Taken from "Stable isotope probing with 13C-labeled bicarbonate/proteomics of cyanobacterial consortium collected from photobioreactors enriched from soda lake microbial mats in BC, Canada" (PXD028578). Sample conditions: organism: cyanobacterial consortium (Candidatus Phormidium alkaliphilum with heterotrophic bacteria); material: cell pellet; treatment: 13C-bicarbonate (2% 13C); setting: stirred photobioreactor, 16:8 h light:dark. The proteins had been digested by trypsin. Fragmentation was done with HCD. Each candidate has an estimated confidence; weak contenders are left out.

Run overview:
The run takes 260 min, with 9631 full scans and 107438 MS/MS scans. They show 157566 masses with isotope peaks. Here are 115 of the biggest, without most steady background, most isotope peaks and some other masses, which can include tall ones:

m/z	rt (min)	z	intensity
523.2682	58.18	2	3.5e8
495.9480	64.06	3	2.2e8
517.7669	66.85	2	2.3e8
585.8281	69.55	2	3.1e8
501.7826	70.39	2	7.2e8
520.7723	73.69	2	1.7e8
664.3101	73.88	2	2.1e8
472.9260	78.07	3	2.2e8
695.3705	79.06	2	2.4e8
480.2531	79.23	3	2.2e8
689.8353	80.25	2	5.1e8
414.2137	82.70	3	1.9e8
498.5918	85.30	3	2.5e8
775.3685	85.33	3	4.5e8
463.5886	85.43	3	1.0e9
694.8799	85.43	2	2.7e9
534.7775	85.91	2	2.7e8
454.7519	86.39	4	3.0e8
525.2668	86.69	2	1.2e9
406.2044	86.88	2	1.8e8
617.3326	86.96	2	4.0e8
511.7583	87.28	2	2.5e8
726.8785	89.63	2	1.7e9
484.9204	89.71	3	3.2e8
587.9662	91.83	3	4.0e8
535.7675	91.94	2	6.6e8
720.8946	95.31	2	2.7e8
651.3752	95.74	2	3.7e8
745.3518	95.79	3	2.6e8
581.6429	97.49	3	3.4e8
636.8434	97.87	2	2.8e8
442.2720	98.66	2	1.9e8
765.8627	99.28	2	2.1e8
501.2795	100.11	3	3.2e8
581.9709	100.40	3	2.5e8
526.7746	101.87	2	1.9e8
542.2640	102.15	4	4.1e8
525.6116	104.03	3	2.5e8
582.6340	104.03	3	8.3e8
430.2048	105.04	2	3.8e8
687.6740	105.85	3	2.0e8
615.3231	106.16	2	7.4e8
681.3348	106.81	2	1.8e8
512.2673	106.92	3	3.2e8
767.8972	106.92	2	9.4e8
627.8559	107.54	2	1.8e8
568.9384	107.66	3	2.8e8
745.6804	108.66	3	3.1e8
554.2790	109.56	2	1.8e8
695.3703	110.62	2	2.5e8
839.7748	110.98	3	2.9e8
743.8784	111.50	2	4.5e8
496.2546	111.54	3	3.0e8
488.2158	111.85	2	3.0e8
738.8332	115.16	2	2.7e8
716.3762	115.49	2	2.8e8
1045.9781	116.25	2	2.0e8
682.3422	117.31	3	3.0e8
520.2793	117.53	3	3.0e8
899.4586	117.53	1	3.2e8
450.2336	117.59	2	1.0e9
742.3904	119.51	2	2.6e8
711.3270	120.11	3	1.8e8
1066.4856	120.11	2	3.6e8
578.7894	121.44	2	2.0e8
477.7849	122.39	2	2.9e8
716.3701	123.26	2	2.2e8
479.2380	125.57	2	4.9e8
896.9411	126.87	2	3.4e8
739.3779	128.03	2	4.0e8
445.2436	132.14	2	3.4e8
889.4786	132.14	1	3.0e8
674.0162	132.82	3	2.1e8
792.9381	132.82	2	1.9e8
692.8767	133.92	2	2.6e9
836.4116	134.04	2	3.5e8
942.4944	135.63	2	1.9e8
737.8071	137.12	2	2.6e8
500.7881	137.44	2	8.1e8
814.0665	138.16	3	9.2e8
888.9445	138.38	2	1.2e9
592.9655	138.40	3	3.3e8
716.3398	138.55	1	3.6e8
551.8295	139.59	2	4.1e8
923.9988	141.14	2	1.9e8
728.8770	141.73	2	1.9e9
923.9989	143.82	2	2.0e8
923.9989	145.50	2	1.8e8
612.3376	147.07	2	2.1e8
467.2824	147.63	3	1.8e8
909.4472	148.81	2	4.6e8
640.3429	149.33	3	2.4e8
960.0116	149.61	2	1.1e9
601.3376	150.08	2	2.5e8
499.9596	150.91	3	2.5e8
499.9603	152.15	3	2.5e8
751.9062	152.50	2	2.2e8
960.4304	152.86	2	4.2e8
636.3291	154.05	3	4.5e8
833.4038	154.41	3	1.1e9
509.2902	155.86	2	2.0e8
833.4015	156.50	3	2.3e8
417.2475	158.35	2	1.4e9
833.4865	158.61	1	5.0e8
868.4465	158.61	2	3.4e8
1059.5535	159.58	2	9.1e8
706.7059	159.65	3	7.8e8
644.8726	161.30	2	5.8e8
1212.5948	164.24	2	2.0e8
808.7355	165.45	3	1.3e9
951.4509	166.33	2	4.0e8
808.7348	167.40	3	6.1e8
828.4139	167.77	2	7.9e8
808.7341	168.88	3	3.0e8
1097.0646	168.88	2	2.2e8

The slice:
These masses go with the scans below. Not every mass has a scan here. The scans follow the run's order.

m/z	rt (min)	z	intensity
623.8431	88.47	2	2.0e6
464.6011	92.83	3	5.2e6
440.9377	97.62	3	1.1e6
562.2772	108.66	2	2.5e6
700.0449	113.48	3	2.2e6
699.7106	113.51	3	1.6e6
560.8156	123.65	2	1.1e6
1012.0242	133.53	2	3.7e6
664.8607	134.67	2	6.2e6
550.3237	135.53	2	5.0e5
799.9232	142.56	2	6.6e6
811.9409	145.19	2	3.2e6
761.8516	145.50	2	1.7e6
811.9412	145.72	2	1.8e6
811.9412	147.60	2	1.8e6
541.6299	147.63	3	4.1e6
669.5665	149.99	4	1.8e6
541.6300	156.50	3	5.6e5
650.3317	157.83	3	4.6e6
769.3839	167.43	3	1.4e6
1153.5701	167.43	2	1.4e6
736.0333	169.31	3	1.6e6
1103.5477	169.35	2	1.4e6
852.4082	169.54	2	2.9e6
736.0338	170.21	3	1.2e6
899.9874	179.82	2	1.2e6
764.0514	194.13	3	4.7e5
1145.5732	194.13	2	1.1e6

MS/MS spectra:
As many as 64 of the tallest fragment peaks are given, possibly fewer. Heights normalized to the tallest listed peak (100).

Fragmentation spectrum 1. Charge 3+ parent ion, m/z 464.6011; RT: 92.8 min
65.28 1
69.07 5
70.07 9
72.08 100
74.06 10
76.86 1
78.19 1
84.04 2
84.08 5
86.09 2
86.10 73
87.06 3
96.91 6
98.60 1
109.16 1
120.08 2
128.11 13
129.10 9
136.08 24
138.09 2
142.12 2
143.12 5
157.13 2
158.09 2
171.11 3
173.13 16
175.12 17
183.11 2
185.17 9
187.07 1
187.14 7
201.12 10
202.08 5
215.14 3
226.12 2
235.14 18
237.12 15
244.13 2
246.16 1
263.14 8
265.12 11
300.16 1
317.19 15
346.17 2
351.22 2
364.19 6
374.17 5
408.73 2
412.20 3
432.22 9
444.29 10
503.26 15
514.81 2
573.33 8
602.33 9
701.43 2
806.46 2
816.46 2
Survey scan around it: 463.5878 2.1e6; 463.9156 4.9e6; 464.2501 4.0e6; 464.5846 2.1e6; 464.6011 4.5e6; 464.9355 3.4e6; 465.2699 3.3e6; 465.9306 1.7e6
Labelled peaks:
ion	m/z
immonium V	72.08
immonium T	74.06
immonium E-H2O	84.04
immonium K-NH3	84.08
immonium L/I	86.10
immonium Y	136.08
internal-GI-CO	143.12
y1-NH3	158.09
internal-GI	171.11
a2	173.13
y1	175.12
b2-H2O	183.11
internal-EG	187.07
b2	201.12
internal-YV-CO	235.14
internal-TY-CO	237.12
internal-DK	244.13
internal-YV	263.14
internal-TY	265.12
b3-H2O	346.17
y6++	351.22
b3	364.19
y7++	408.73
y4	444.29
b9++	503.26
y9++	514.81
y5	573.33
y6	701.43
y7	816.46
Proposed peptide: VTYVIDKEGIVR, secure, 99%

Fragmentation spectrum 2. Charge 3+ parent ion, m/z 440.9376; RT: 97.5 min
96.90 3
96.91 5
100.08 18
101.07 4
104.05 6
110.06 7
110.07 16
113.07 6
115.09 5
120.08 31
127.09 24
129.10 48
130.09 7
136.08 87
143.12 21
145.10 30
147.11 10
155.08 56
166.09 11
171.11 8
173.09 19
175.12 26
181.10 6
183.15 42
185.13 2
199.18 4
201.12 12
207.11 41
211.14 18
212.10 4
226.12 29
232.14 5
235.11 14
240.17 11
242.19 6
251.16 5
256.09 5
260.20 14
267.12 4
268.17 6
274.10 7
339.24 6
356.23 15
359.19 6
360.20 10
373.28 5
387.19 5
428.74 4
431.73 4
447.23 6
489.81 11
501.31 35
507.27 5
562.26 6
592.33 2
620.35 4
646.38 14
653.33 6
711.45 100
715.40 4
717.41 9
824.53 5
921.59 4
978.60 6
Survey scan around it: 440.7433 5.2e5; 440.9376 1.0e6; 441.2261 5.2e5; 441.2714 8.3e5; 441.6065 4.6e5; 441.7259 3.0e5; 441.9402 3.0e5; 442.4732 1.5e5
Labelled peaks:
ion	m/z
a2	145.10
b2-H2O	155.08
b2	173.09
y1	175.12
b3-H2O	226.12
y4++	251.16
internal-GPI	268.17
y6++	356.23
y9++	489.81
y4	501.31
y6	711.45
y7	824.53
y8	921.59
y9	978.60
Proposed peptide: ATAVGPIPLPTKR, secure, 99%

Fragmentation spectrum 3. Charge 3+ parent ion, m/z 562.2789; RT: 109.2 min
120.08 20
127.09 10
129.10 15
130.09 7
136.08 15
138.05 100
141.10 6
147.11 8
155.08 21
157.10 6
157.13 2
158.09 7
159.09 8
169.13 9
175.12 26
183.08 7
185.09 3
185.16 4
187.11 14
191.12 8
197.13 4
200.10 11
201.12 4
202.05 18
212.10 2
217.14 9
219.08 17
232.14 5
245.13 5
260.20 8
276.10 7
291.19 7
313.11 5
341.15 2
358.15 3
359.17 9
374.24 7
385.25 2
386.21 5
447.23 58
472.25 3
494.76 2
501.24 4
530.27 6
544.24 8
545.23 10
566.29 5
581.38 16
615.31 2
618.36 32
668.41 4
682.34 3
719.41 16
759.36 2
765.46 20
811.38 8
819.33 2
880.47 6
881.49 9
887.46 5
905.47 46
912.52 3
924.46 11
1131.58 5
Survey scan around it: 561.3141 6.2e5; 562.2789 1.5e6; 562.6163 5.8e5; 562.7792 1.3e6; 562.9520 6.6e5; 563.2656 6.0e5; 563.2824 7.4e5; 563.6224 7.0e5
Labelled peaks:
ion	m/z
immonium Y	136.08
y1-NH3	158.09
immonium W	159.09
y1	175.12
y5++	291.19
b3	358.15
y3	385.25
b4	544.24
y5	581.38
y6	668.41
y7	765.46
b7	819.33
Proposed peptide: GYHWGM(+15.99)ATPSPVLPR, secure, 99%
Likely co-fragmented peptide: AM(+15.99)GETPFNLK [z=2] - y1 147.11, b2 219.08, y2 260.20, b3 276.10, y3 374.24, y5 618.36, y6 719.41, y8 905.47

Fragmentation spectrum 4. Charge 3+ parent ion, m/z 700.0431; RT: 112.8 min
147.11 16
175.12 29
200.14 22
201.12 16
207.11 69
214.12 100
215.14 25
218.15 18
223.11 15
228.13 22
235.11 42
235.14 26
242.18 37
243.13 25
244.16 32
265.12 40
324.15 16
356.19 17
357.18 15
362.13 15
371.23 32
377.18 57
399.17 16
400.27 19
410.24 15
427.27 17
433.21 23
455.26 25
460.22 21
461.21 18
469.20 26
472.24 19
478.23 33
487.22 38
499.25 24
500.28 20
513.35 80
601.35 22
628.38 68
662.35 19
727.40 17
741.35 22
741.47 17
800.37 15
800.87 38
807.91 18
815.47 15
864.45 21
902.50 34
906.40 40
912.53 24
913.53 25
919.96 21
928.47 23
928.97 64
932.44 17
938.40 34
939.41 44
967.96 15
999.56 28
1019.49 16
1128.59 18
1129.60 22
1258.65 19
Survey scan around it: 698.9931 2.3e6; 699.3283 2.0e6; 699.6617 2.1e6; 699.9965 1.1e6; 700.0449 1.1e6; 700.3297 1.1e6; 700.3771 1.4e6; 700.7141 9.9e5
Labelled peaks:
ion	m/z
y1	147.11
b2	242.18
y2	244.16
internal-LEN	357.18
b3	371.23
y3	400.27
y9++	500.28
y4	513.35
y5	628.38
b6	727.40
y6	741.47
y8	912.53
y8 13C	913.53
y16-NH3++	919.96
y16++	928.47
y16++ 13C	928.97
y9	999.56
y10	1128.59
y10 13C	1129.60
Proposed peptide: LKELENLEESGNLDLRPK as its M+1 isotope, favoured, 65%; or LKELEN(+0.98)LEESGNLDLRPK, outside chance, 20%; or none of these, outside chance, 15%
The extra dalton could be deamidation or an isotope peak.

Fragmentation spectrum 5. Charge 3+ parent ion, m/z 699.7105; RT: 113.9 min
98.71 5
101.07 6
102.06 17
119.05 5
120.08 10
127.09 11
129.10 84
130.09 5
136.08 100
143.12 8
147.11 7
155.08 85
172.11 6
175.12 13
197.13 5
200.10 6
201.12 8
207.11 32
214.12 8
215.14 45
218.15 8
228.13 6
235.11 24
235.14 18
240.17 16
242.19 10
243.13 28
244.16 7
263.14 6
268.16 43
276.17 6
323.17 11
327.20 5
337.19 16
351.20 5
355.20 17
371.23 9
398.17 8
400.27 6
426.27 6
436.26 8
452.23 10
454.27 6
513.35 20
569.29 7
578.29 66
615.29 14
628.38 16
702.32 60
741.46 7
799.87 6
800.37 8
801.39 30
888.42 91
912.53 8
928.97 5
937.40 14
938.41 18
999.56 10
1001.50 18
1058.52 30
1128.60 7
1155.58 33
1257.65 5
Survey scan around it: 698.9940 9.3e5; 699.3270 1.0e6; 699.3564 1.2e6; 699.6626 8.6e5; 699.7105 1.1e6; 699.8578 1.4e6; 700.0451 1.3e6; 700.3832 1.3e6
Labelled peaks:
ion	m/z
immonium E	102.06
y1-H2O	129.10
y1-NH3	130.09
y1	147.11
b2	242.19
y2	244.16
b6-H2O++	355.20
b3	371.23
y3	400.27
y4	513.35
y5	628.38
y6	741.46
y8	912.53
y9	999.56
y10	1128.60
y11	1257.65
Proposed peptide: LKELENLEESGNLDLRPK, probable, 90%

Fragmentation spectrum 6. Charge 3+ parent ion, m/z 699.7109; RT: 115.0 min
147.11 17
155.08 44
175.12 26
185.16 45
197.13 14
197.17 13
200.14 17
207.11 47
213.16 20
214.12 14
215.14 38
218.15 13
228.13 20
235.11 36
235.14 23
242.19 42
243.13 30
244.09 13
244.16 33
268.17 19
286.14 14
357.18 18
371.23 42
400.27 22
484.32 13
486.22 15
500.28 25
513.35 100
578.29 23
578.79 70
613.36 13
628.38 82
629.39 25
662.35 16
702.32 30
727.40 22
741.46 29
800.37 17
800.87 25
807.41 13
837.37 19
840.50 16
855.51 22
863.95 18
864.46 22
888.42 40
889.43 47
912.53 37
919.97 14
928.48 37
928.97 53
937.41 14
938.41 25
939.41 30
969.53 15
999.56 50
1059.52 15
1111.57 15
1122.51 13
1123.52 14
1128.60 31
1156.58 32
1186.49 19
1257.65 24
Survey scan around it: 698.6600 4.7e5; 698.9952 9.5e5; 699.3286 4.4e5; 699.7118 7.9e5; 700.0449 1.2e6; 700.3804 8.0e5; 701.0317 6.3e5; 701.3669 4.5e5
The same precursor as scan 5. Shared peaks include scan 5's y3, y4, y5, y6, y8, y9, y10 and y11.
Labelled peaks:
ion	m/z
y1	147.11
internal-NL-CO	200.14
internal-EL-CO	215.14
internal-NL	228.13
b2	242.19
internal-EL	243.13
internal-EN	244.09
y2	244.16
internal-LEN	357.18
b3	371.23
y3	400.27
b4	484.32
internal-ELEN	486.22
y9++	500.28
y4	513.35
b5	613.36
y5	628.38
b6	727.40
y6	741.46
y14++	807.41
b7	840.50
y7	855.51
y15++	863.95
y15++ 13C	864.46
y8	912.53
y16-NH3++	919.97
y16++	928.48
y16++ 13C	928.97
b8	969.53
y9	999.56
y10-NH3	1111.57
y10	1128.60
y11	1257.65
Proposed peptide: LKELENLEESGNLDLRPK, secure, 99%

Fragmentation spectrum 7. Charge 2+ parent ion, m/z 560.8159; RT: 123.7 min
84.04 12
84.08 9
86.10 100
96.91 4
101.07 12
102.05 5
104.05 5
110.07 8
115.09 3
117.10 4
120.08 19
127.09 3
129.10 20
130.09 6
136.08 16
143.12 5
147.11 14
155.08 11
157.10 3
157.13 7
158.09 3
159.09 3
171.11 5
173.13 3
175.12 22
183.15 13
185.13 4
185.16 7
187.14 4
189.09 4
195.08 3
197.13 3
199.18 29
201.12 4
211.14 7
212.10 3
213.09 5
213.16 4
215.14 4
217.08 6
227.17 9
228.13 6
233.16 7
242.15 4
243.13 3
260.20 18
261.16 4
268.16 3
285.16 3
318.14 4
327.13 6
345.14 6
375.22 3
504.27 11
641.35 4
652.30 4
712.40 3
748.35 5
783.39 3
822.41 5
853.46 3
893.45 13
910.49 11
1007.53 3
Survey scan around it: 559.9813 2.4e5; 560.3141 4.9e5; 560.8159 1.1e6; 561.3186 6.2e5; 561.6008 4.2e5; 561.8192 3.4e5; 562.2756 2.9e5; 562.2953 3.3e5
Labelled peaks:
ion	m/z
immonium K-NH3	84.08
immonium L/I	86.10
internal-PG-CO	127.09
y1-H2O	129.10
y1-NH3	130.09
immonium Y	136.08
y1	147.11
internal-PG	155.08
a2	183.15
internal-TL-CO	187.14
internal-TL-H2O	197.13
b2	211.14
internal-TL	215.14
y2	260.20
b3	268.16
internal-PGY	318.14
y3	375.22
y9++	504.27
y7	853.46
y8	910.49
y9	1007.53
Proposed peptide: LPGYTTLDLK, secure, 99%

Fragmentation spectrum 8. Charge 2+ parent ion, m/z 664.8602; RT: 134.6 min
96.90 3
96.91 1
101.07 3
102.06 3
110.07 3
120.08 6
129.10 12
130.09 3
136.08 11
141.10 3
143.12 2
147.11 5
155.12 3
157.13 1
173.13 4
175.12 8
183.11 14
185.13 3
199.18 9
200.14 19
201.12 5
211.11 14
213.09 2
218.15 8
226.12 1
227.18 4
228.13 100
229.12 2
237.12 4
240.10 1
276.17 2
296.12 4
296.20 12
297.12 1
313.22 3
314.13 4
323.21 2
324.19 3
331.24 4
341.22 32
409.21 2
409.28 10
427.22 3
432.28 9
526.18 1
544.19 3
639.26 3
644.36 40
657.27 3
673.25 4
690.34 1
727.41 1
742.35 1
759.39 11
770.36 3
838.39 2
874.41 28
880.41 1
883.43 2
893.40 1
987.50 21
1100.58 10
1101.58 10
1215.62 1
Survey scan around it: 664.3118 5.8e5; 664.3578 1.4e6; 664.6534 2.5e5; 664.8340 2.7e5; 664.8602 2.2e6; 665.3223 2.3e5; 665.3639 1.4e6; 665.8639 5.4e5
Labelled peaks:
ion	m/z
y1-H2O	129.10
y1-NH3	130.09
y1	147.11
internal-IA-CO	157.13
internal-IA	185.13
internal-LL-CO	199.18
a2	200.14
y2-NH3	201.12
b2-NH3	211.11
internal-DP	213.09
y2	218.15
internal-LL	227.18
b2	228.13
internal-LD	229.12
internal-PDT-H2O	296.12
a3	313.22
internal-PDT	314.13
b3-H2O	323.21
b3-NH3	324.19
y3	331.24
b3	341.22
internal-PDTI	427.22
y4	432.28
y6	644.36
y7	759.39
y8	874.41
y9	987.50
y10	1100.58
y10 13C	1101.58
Proposed peptide: INLLDDPDTIAK as its M+1 isotope, secure, 99%

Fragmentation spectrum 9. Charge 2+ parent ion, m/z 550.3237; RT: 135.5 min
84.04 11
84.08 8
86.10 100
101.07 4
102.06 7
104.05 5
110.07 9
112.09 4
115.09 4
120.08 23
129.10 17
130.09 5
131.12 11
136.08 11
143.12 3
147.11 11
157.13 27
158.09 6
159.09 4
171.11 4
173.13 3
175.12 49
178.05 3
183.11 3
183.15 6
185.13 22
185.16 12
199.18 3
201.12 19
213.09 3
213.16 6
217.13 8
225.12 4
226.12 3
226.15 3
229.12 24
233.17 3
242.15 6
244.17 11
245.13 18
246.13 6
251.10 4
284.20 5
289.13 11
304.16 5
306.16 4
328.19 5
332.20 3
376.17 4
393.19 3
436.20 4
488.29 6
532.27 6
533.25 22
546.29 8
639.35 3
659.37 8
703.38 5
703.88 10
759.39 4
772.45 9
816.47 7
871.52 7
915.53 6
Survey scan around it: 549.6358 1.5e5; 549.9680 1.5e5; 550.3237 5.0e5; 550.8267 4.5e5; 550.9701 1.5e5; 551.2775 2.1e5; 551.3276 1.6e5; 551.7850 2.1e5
Labelled peaks:
ion	m/z
immonium E-H2O	84.04
immonium L/I	86.10
immonium E	102.06
immonium R-NH3	112.09
y1-NH3	158.09
y1	175.12
a2	201.12
b2	229.12
y2	304.16
b3	328.19
y4	546.29
y5	659.37
y6	772.45
y7	871.52
Proposed peptide: VEVLLLEER, probable, 90%

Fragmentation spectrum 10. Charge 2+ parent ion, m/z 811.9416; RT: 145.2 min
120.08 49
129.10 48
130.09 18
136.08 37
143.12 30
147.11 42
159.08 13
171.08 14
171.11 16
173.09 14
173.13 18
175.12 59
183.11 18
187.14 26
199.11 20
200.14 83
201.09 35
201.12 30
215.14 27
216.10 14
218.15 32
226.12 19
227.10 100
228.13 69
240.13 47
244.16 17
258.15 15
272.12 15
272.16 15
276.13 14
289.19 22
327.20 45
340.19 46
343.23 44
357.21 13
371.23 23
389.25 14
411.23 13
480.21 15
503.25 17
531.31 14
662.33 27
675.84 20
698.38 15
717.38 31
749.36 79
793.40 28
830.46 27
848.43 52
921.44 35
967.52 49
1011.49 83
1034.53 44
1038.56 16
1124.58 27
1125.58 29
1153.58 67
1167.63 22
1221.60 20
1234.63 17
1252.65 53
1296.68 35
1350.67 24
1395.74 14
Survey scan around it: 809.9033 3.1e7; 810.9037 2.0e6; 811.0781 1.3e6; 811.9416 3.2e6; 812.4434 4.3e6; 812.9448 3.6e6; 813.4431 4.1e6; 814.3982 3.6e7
Labelled peaks:
ion	m/z
y1-H2O	129.10
y1-NH3	130.09
y1	147.11
a2	200.14
y2-NH3	201.12
y2	218.15
b2	228.13
y3-NH3	272.16
y3	289.19
b3	327.20
y5	531.31
y13++	698.38
y7	717.38
y8	830.46
y9	967.52
y11	1167.63
y12	1296.68
y13	1395.74
Proposed peptide: NLVESLHIADEIAAK, secure, 99%

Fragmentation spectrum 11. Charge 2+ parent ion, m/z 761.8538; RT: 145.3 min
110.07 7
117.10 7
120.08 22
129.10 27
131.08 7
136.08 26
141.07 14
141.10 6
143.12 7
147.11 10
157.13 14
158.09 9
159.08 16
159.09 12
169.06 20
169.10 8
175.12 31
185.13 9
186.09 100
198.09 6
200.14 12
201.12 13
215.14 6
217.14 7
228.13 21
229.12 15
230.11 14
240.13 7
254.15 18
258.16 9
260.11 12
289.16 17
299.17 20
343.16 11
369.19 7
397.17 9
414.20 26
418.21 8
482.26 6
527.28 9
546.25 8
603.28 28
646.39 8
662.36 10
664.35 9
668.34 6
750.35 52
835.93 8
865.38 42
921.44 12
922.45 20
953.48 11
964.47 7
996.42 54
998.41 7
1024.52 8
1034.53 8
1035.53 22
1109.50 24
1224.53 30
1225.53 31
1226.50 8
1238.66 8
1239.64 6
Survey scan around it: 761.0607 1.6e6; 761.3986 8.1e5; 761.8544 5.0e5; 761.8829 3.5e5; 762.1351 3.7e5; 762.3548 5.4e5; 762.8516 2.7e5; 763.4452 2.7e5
Labelled peaks:
ion	m/z
immonium F	120.08
a2	158.09
b2-NH3	169.06
y1	175.12
b2	186.09
internal-NI-CO	200.14
internal-ID-CO	201.12
internal-NI	228.13
internal-ID	229.12
y2	289.16
b3	299.17
internal-NID	343.16
b4-NH3	397.17
b4	414.20
y3	418.21
b5	527.28
y9-H2O++	546.25
y5	603.28
y6	750.35
y7	865.38
y8	996.42
y9	1109.50
y10	1224.53
y10 13C	1225.53
Proposed peptide: ANIDLMDFGQENR, secure, 99%

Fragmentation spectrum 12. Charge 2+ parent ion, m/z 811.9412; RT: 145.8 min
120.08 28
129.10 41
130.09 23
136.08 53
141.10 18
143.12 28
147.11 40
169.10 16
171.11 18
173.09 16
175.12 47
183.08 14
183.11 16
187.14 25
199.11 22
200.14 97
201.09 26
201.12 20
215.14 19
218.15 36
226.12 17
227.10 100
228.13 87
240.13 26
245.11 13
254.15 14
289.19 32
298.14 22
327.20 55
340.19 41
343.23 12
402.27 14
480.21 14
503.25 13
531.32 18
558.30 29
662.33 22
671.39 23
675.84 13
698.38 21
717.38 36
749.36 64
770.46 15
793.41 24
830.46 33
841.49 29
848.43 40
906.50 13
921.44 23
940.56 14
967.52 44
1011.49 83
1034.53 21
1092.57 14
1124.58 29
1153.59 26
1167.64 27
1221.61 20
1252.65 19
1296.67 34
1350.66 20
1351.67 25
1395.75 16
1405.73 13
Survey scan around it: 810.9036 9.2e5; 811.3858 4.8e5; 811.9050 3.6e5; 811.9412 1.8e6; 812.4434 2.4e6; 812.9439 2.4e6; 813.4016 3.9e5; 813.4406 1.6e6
Same precursor as scan 10. Recurring here: scan 10's y5, y7, y8, y9, y11, y12, y13 and y13++.
Labelled peaks:
ion	m/z
y1-H2O	129.10
y1-NH3	130.09
y1	147.11
a2	200.14
y2-NH3	201.12
y2	218.15
b2	228.13
y3	289.19
b3	327.20
y4	402.27
y5	531.32
y13++	698.38
y7	717.38
b7	793.41
y8	830.46
b8	906.50
y9	967.52
b10	1092.57
y11	1167.64
b11	1221.61
y12	1296.67
y13	1395.75
b13	1405.73
Proposed peptide: NLVESLHIADEIAAK, secure, 99%

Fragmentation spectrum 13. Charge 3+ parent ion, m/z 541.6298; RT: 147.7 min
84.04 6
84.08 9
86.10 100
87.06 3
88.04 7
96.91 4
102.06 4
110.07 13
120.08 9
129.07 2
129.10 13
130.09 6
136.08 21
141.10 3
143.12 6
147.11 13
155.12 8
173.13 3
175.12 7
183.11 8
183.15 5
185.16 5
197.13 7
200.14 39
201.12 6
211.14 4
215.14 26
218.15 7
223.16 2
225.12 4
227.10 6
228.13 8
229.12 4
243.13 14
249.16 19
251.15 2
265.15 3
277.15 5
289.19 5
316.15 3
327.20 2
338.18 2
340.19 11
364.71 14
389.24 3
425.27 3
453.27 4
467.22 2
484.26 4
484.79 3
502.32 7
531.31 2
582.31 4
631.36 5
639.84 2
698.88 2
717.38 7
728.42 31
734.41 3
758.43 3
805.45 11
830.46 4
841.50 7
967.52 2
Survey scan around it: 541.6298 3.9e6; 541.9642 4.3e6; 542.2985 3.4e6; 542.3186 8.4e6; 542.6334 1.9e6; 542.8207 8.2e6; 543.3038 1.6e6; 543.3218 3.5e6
The same neutral mass as scan 12, at another charge, but 2 min later. Recurring here: scan 12's b3, y1, y2, y3, y5, y7, y8 and y9.
Labelled peaks:
ion	m/z
immonium E-H2O	84.04
immonium K-NH3	84.08
immonium L/I	86.10
a1	87.06
immonium D	88.04
immonium E	102.06
immonium H	110.07
y1-H2O	129.10
y1-NH3	130.09
y1	147.11
a2	200.14
y2-NH3	201.12
internal-EI-CO	215.14
y2	218.15
internal-LH-CO	223.16
internal-EI-H2O	225.12
b2	228.13
internal-VE	229.12
internal-EI	243.13
internal-LH	251.15
y3	289.19
b3	327.20
internal-SLH	338.18
internal-ESLH	467.22
y9++	484.26
y5	531.31
y12-H2O++	639.84
y7	717.38
y8	830.46
y9	967.52
Proposed peptide: NLVESLHIADEIAAK, secure, 99%

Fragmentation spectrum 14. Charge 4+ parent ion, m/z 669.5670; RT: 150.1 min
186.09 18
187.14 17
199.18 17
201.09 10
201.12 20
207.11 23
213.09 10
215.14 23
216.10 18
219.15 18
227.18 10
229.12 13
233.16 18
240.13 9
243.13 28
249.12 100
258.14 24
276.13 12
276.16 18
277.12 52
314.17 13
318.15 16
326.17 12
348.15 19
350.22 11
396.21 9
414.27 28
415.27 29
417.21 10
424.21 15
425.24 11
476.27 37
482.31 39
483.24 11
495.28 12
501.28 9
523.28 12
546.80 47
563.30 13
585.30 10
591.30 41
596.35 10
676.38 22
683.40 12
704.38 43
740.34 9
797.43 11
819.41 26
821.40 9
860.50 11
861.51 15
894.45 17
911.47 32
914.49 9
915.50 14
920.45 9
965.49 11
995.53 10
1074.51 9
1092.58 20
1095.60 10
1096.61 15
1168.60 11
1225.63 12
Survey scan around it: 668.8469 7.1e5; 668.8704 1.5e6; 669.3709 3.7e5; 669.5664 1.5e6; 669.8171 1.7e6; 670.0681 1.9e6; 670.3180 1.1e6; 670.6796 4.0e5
Labelled peaks:
ion	m/z
a2	249.12
y2-H2O	258.14
y2	276.16
b2	277.12
b3	348.15
internal-HVI	350.22
y4	476.27
y5	591.30
y6	704.38
y7	819.41
y8	920.45
Proposed peptide: FEAYGWHVIHVEN(+0.98)GNTDLDSIEK as its M+1 isotope, favoured, 75%; or FEAYGWHVIHVENGN(+0.98)TDLDSIEK as its M+1 isotope, outside chance, 10%

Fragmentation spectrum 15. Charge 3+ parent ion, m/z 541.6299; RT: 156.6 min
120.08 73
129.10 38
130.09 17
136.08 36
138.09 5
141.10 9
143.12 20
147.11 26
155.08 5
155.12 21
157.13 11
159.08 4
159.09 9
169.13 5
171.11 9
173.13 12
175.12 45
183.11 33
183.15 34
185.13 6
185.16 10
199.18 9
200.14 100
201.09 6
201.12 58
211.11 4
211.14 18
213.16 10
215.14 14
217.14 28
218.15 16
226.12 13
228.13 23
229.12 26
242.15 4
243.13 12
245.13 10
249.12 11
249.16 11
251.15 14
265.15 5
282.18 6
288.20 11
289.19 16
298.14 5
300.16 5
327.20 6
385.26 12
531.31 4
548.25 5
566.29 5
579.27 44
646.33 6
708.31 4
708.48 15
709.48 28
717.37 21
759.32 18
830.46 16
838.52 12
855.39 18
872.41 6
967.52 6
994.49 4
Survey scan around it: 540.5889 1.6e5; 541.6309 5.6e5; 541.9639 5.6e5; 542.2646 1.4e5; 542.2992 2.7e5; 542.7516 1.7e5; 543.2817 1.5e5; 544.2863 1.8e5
Same neutral mass as scan 12, at another charge, but 11 min later. Shared peaks include that scan's b3, y1, y2, y3, y5, y7, y8 and y9.
Labelled peaks:
ion	m/z
y1-H2O	129.10
y1-NH3	130.09
y1	147.11
a2	200.14
y2-NH3	201.12
b2-NH3	211.11
y2	218.15
b2	228.13
y3	289.19
internal-IAD	300.16
b3	327.20
y5	531.31
y6	646.33
y7	717.37
y8	830.46
y9	967.52
Proposed peptide: NLVESLHIADEIAAK, secure, 99%

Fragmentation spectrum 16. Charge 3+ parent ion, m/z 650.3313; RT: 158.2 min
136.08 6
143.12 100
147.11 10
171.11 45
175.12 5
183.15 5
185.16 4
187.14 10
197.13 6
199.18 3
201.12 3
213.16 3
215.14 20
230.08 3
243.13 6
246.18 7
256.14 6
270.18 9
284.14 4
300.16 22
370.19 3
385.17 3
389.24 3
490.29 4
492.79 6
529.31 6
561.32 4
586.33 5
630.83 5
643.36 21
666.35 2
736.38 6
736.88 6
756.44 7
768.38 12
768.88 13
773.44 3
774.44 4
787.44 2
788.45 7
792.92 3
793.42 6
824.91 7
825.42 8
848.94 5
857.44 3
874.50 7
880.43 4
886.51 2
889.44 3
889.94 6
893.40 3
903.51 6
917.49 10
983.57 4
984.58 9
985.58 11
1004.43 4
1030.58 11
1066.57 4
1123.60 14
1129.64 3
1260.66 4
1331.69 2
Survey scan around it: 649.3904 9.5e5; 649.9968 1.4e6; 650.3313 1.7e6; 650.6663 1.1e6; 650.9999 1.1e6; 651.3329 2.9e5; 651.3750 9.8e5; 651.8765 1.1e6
Labelled peaks: nothing assigned
Proposed peptide: no reliable match

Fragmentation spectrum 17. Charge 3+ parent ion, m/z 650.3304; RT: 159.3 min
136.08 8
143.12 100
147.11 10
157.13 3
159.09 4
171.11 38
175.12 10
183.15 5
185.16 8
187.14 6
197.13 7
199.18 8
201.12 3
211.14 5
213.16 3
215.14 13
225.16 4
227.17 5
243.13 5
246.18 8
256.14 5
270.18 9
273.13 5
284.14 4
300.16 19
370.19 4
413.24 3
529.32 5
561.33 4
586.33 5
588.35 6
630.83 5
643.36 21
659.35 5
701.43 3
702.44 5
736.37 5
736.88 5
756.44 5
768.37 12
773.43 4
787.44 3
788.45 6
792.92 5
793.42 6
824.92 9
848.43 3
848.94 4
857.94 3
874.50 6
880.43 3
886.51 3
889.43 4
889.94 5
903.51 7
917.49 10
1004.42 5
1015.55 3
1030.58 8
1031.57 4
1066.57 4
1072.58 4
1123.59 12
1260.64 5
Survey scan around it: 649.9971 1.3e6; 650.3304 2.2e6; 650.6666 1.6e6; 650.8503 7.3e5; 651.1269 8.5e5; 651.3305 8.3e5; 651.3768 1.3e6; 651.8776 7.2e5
Labelled peaks: nothing assigned
Proposed peptide: no reliable match

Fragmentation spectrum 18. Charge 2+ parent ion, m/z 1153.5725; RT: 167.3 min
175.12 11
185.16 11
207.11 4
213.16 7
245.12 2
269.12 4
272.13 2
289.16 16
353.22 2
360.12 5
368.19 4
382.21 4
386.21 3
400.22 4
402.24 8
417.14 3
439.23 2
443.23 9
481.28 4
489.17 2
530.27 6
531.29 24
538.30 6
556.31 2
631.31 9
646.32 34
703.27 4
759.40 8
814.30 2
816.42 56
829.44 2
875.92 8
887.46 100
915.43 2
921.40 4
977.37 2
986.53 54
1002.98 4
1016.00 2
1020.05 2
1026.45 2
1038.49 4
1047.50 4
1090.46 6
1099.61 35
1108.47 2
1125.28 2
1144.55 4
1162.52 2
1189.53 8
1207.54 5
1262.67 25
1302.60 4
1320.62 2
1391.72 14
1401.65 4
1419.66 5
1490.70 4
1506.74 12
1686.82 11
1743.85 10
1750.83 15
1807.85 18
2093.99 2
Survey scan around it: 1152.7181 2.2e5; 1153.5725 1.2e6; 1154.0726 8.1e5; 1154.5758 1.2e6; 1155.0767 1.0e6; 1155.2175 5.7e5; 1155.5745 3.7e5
Labelled peaks:
ion	m/z
y1	175.12
a2	185.16
b2	213.16
y2-NH3	272.13
y2	289.16
internal-PM(+15.99)D	360.12
y3	402.24
internal-GPM(+15.99)D	417.14
b6-H2O	481.28
internal-PM(+15.99)DE	489.17
y4	531.29
b7-H2O	538.30
b7	556.31
y5	646.32
y6	759.40
y7	816.42
y15++	875.92
y8	887.46
b10	915.43
y9	986.53
y19-H2O++	1002.98
b11-H2O	1026.45
y20-H2O++	1038.49
y20++	1047.50
y10	1099.61
b12-H2O	1189.53
b12	1207.54
y11	1262.67
b13-H2O	1302.60
b13	1320.62
y12	1391.72
y13	1506.74
y16-CH4SO	1743.85
y15	1750.83
y16	1807.85
y20	2093.99
Proposed peptide: LVAGGTGPM(+15.99)DEYLVAGIDEINR, secure, 99%

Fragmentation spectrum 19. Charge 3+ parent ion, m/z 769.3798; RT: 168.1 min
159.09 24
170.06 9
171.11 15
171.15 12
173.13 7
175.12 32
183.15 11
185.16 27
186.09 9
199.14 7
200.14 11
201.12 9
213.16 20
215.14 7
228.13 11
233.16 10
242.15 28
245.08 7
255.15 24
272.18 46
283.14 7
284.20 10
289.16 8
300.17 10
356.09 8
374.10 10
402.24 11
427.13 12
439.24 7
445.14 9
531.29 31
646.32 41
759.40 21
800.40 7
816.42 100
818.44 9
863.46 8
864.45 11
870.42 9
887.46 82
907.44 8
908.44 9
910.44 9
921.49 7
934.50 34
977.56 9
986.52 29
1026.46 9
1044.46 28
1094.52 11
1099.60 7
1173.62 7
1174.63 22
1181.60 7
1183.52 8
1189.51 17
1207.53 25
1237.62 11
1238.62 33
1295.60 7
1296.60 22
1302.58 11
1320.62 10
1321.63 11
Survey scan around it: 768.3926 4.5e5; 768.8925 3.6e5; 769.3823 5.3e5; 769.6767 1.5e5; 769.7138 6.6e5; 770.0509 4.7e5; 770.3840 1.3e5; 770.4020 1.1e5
Same neutral mass as scan 18, at another charge. Recurring here: that scan's y3, y4, y5, y6, y7, y8, y9 and y10.
Labelled peaks:
ion	m/z
internal-VA	171.11
y1	175.12
a2	185.16
internal-AGG	186.09
b2	213.16
internal-IN	228.13
internal-AGI	242.15
internal-DE	245.08
b3	284.20
y2	289.16
y3	402.24
y4	531.29
y5	646.32
y6	759.40
b9	800.40
y7	816.42
y8	887.46
y9	986.52
b11-H2O	1026.46
b11	1044.46
y10	1099.60
b12-H2O	1189.51
b12	1207.53
b13	1320.62
b13 13C	1321.63
Proposed peptide: LVAGGTGPM(+15.99)DEYLVAGIDEINR, secure, 99%

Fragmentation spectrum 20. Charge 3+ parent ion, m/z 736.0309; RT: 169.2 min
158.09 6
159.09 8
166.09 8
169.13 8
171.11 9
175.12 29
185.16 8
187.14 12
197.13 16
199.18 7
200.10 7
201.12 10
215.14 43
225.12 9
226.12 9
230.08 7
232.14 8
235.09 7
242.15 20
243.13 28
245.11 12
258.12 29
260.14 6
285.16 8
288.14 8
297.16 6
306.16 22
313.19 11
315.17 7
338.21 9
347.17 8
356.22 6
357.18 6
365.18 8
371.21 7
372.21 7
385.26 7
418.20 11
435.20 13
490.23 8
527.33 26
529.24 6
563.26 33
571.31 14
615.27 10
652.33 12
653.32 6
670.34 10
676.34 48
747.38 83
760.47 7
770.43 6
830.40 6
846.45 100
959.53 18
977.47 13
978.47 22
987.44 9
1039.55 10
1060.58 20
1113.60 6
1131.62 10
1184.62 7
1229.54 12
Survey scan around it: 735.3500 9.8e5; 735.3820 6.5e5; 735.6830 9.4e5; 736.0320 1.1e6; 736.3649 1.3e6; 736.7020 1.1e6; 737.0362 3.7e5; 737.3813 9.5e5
Labelled peaks:
ion	m/z
y1-NH3	158.09
internal-VA	171.11
y1	175.12
a2	215.14
b2-H2O	225.12
internal-IQ	242.15
b2	243.13
y2	306.16
internal-AIQ	313.19
b3-H2O	338.21
b3	356.22
internal-IEN	357.18
y3	435.20
y4	563.26
b6-H2O	652.33
b6	670.34
y5	676.34
y6	747.38
y7	846.45
y8	959.53
y9	1060.58
y10-H2O	1113.60
y10	1131.62
b12-H2O	1229.54
Proposed peptide: EIIENAC(+57.02)SSAATIVAIQEMR, secure, 99%

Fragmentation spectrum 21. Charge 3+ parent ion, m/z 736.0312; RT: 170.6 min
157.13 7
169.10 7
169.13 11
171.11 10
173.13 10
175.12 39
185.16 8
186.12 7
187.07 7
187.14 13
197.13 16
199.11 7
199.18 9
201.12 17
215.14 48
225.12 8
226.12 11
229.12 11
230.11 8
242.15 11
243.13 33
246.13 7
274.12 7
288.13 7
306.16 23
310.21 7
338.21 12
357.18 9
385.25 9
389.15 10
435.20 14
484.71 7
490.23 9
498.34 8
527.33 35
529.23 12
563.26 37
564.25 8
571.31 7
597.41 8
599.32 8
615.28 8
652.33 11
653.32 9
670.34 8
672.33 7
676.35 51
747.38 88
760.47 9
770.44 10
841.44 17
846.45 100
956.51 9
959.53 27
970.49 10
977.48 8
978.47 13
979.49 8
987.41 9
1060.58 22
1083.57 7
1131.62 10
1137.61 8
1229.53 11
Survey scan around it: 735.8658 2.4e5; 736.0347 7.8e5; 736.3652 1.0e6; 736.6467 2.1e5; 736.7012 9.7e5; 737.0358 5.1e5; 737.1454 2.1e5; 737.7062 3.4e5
Same precursor as scan 20. Recurring here: scan 20's y3, y4, y5, y6, y7, y8, y9 and y10.
Labelled peaks:
ion	m/z
internal-VA	171.11
y1	175.12
a2	215.14
b2-H2O	225.12
internal-SAA	230.11
internal-IQ	242.15
b2	243.13
y2	306.16
b3-H2O	338.21
internal-IEN	357.18
internal-QEM	389.15
y3	435.20
y4	563.26
b6-H2O	652.33
b6-NH3	653.32
b6	670.34
y5	676.35
y6	747.38
y7	846.45
y8	959.53
b9-NH3	987.41
y9	1060.58
y10	1131.62
Proposed peptide: EIIENAC(+57.02)SSAATIVAIQEMR, secure, 99%

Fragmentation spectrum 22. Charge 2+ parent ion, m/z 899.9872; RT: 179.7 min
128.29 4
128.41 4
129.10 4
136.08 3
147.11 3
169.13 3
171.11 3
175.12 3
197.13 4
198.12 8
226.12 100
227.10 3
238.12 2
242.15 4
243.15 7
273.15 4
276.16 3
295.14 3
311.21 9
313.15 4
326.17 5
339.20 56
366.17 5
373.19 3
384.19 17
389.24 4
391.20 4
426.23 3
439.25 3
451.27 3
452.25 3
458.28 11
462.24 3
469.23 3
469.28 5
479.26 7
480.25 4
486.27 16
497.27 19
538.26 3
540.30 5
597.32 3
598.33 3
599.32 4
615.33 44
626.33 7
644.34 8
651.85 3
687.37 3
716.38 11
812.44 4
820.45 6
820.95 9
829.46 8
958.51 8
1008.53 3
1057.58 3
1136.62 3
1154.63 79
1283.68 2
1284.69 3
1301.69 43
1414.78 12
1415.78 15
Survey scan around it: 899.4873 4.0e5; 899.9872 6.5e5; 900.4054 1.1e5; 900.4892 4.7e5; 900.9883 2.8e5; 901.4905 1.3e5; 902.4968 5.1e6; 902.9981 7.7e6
Labelled peaks:
ion	m/z
y1-H2O	129.10
y1	147.11
internal-PV-CO	169.13
internal-PV	197.13
internal-PQ-CO	198.12
internal-PQ	226.12
internal-PE	227.10
b3-H2O	238.12
internal-QI	242.15
y2	276.16
internal-SPQ-H2O	295.14
internal-SPQ	313.15
internal-PVE	326.17
internal-PQI	339.20
b4-H2O	366.17
b4	384.19
y3	389.24
internal-SPQI	426.23
internal-PVEL	439.25
internal-PELE	469.23
a5	469.28
b5-H2O	479.26
internal-PQIF	486.27
b5	497.27
internal-PVELT	540.30
y5-H2O	597.32
y5-H2O 13C	598.33
y5	615.33
b6-H2O	626.33
b6	644.34
y6	716.38
y7-NH3	812.44
y14++	820.45
y14++ 13C	820.95
y7	829.46
y8	958.51
y9	1057.58
y10-H2O	1136.62
y10	1154.63
y11-H2O	1283.68
y11-H2O 13C	1284.69
y11	1301.69
y12	1414.78
y12 13C	1415.78
Proposed peptide: ASPQIFPVELTPELEK as its M+1 isotope, secure, 99%

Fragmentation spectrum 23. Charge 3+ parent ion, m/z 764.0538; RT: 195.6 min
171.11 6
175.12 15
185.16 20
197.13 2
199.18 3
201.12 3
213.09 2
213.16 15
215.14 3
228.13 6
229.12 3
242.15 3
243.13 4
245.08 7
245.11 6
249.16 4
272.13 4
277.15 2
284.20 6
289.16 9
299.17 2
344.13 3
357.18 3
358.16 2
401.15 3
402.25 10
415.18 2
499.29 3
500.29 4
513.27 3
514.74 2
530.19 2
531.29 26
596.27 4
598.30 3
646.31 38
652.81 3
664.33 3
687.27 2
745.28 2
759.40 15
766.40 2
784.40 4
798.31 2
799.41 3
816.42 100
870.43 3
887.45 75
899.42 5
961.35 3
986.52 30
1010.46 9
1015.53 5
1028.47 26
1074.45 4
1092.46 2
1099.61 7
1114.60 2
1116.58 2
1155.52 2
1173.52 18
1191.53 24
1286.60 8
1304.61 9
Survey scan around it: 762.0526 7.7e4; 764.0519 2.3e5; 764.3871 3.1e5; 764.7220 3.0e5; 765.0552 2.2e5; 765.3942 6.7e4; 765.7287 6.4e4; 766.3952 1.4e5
Against scan 19, the neutral mass is about 15.98 Da lighter. Shared peaks include that scan's y3, y4, y5, y6, y7, y8, y9 and y10. Shifted by that mass: scan 19's b11 to 1028.47, b12 to 1191.53, b13 to 1304.61.
Labelled peaks:
ion	m/z
internal-VA	171.11
y1	175.12
a2	185.16
internal-ID-CO	201.12
b2	213.16
internal-EI-CO	215.14
internal-IN	228.13
internal-ID	229.12
internal-AGI	242.15
internal-EI	243.13
internal-DE	245.08
internal-YL-CO	249.16
y2-NH3	272.13
internal-YL	277.15
b3	284.20
y2	289.16
internal-PMD	344.13
internal-EIN	357.18
internal-IDE	358.16
internal-GPMD	401.15
y3	402.25
internal-GIDE	415.18
b6	499.29
y4-H2O	513.27
y4	531.29
y5	646.31
y6	759.40
b9	784.40
y7	816.42
y8-NH3	870.43
y8	887.45
y9	986.52
b11-H2O	1010.46
b11	1028.47
y10	1099.61
b12-H2O	1173.52
b12	1191.53
b13-H2O	1286.60
b13	1304.61
Proposed peptide: LVAGGTGPMDEYLVAGIDEINR, secure, 99%

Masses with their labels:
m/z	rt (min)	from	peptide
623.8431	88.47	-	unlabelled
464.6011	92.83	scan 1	VTYVIDKEGIVR
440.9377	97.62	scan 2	ATAVGPIPLPTKR
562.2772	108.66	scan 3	GYHWGM(+15.99)ATPSPVLPR
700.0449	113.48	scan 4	LKELENLEESGNLDLRPK as its M+1 isotope (uncertain)
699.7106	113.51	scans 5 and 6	LKELENLEESGNLDLRPK
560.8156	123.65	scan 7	LPGYTTLDLK
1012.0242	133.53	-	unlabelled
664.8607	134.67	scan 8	INLLDDPDTIAK as its M+1 isotope
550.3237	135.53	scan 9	VEVLLLEER
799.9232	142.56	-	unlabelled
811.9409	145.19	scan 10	NLVESLHIADEIAAK
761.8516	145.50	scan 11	ANIDLMDFGQENR
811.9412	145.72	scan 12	NLVESLHIADEIAAK
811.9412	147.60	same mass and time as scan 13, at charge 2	NLVESLHIADEIAAK
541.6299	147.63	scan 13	NLVESLHIADEIAAK
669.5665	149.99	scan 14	FEAYGWHVIHVEN(+0.98)GNTDLDSIEK as its M+1 isotope (uncertain)
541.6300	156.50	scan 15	NLVESLHIADEIAAK
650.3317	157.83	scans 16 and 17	unlabelled
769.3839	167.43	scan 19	LVAGGTGPM(+15.99)DEYLVAGIDEINR
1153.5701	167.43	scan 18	LVAGGTGPM(+15.99)DEYLVAGIDEINR
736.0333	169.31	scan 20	EIIENAC(+57.02)SSAATIVAIQEMR
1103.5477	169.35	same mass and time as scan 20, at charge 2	EIIENAC(+57.02)SSAATIVAIQEMR
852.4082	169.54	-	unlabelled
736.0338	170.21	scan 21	EIIENAC(+57.02)SSAATIVAIQEMR
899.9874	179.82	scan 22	ASPQIFPVELTPELEK as its M+1 isotope
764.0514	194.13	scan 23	LVAGGTGPMDEYLVAGIDEINR
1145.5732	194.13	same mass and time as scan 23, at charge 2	LVAGGTGPMDEYLVAGIDEINR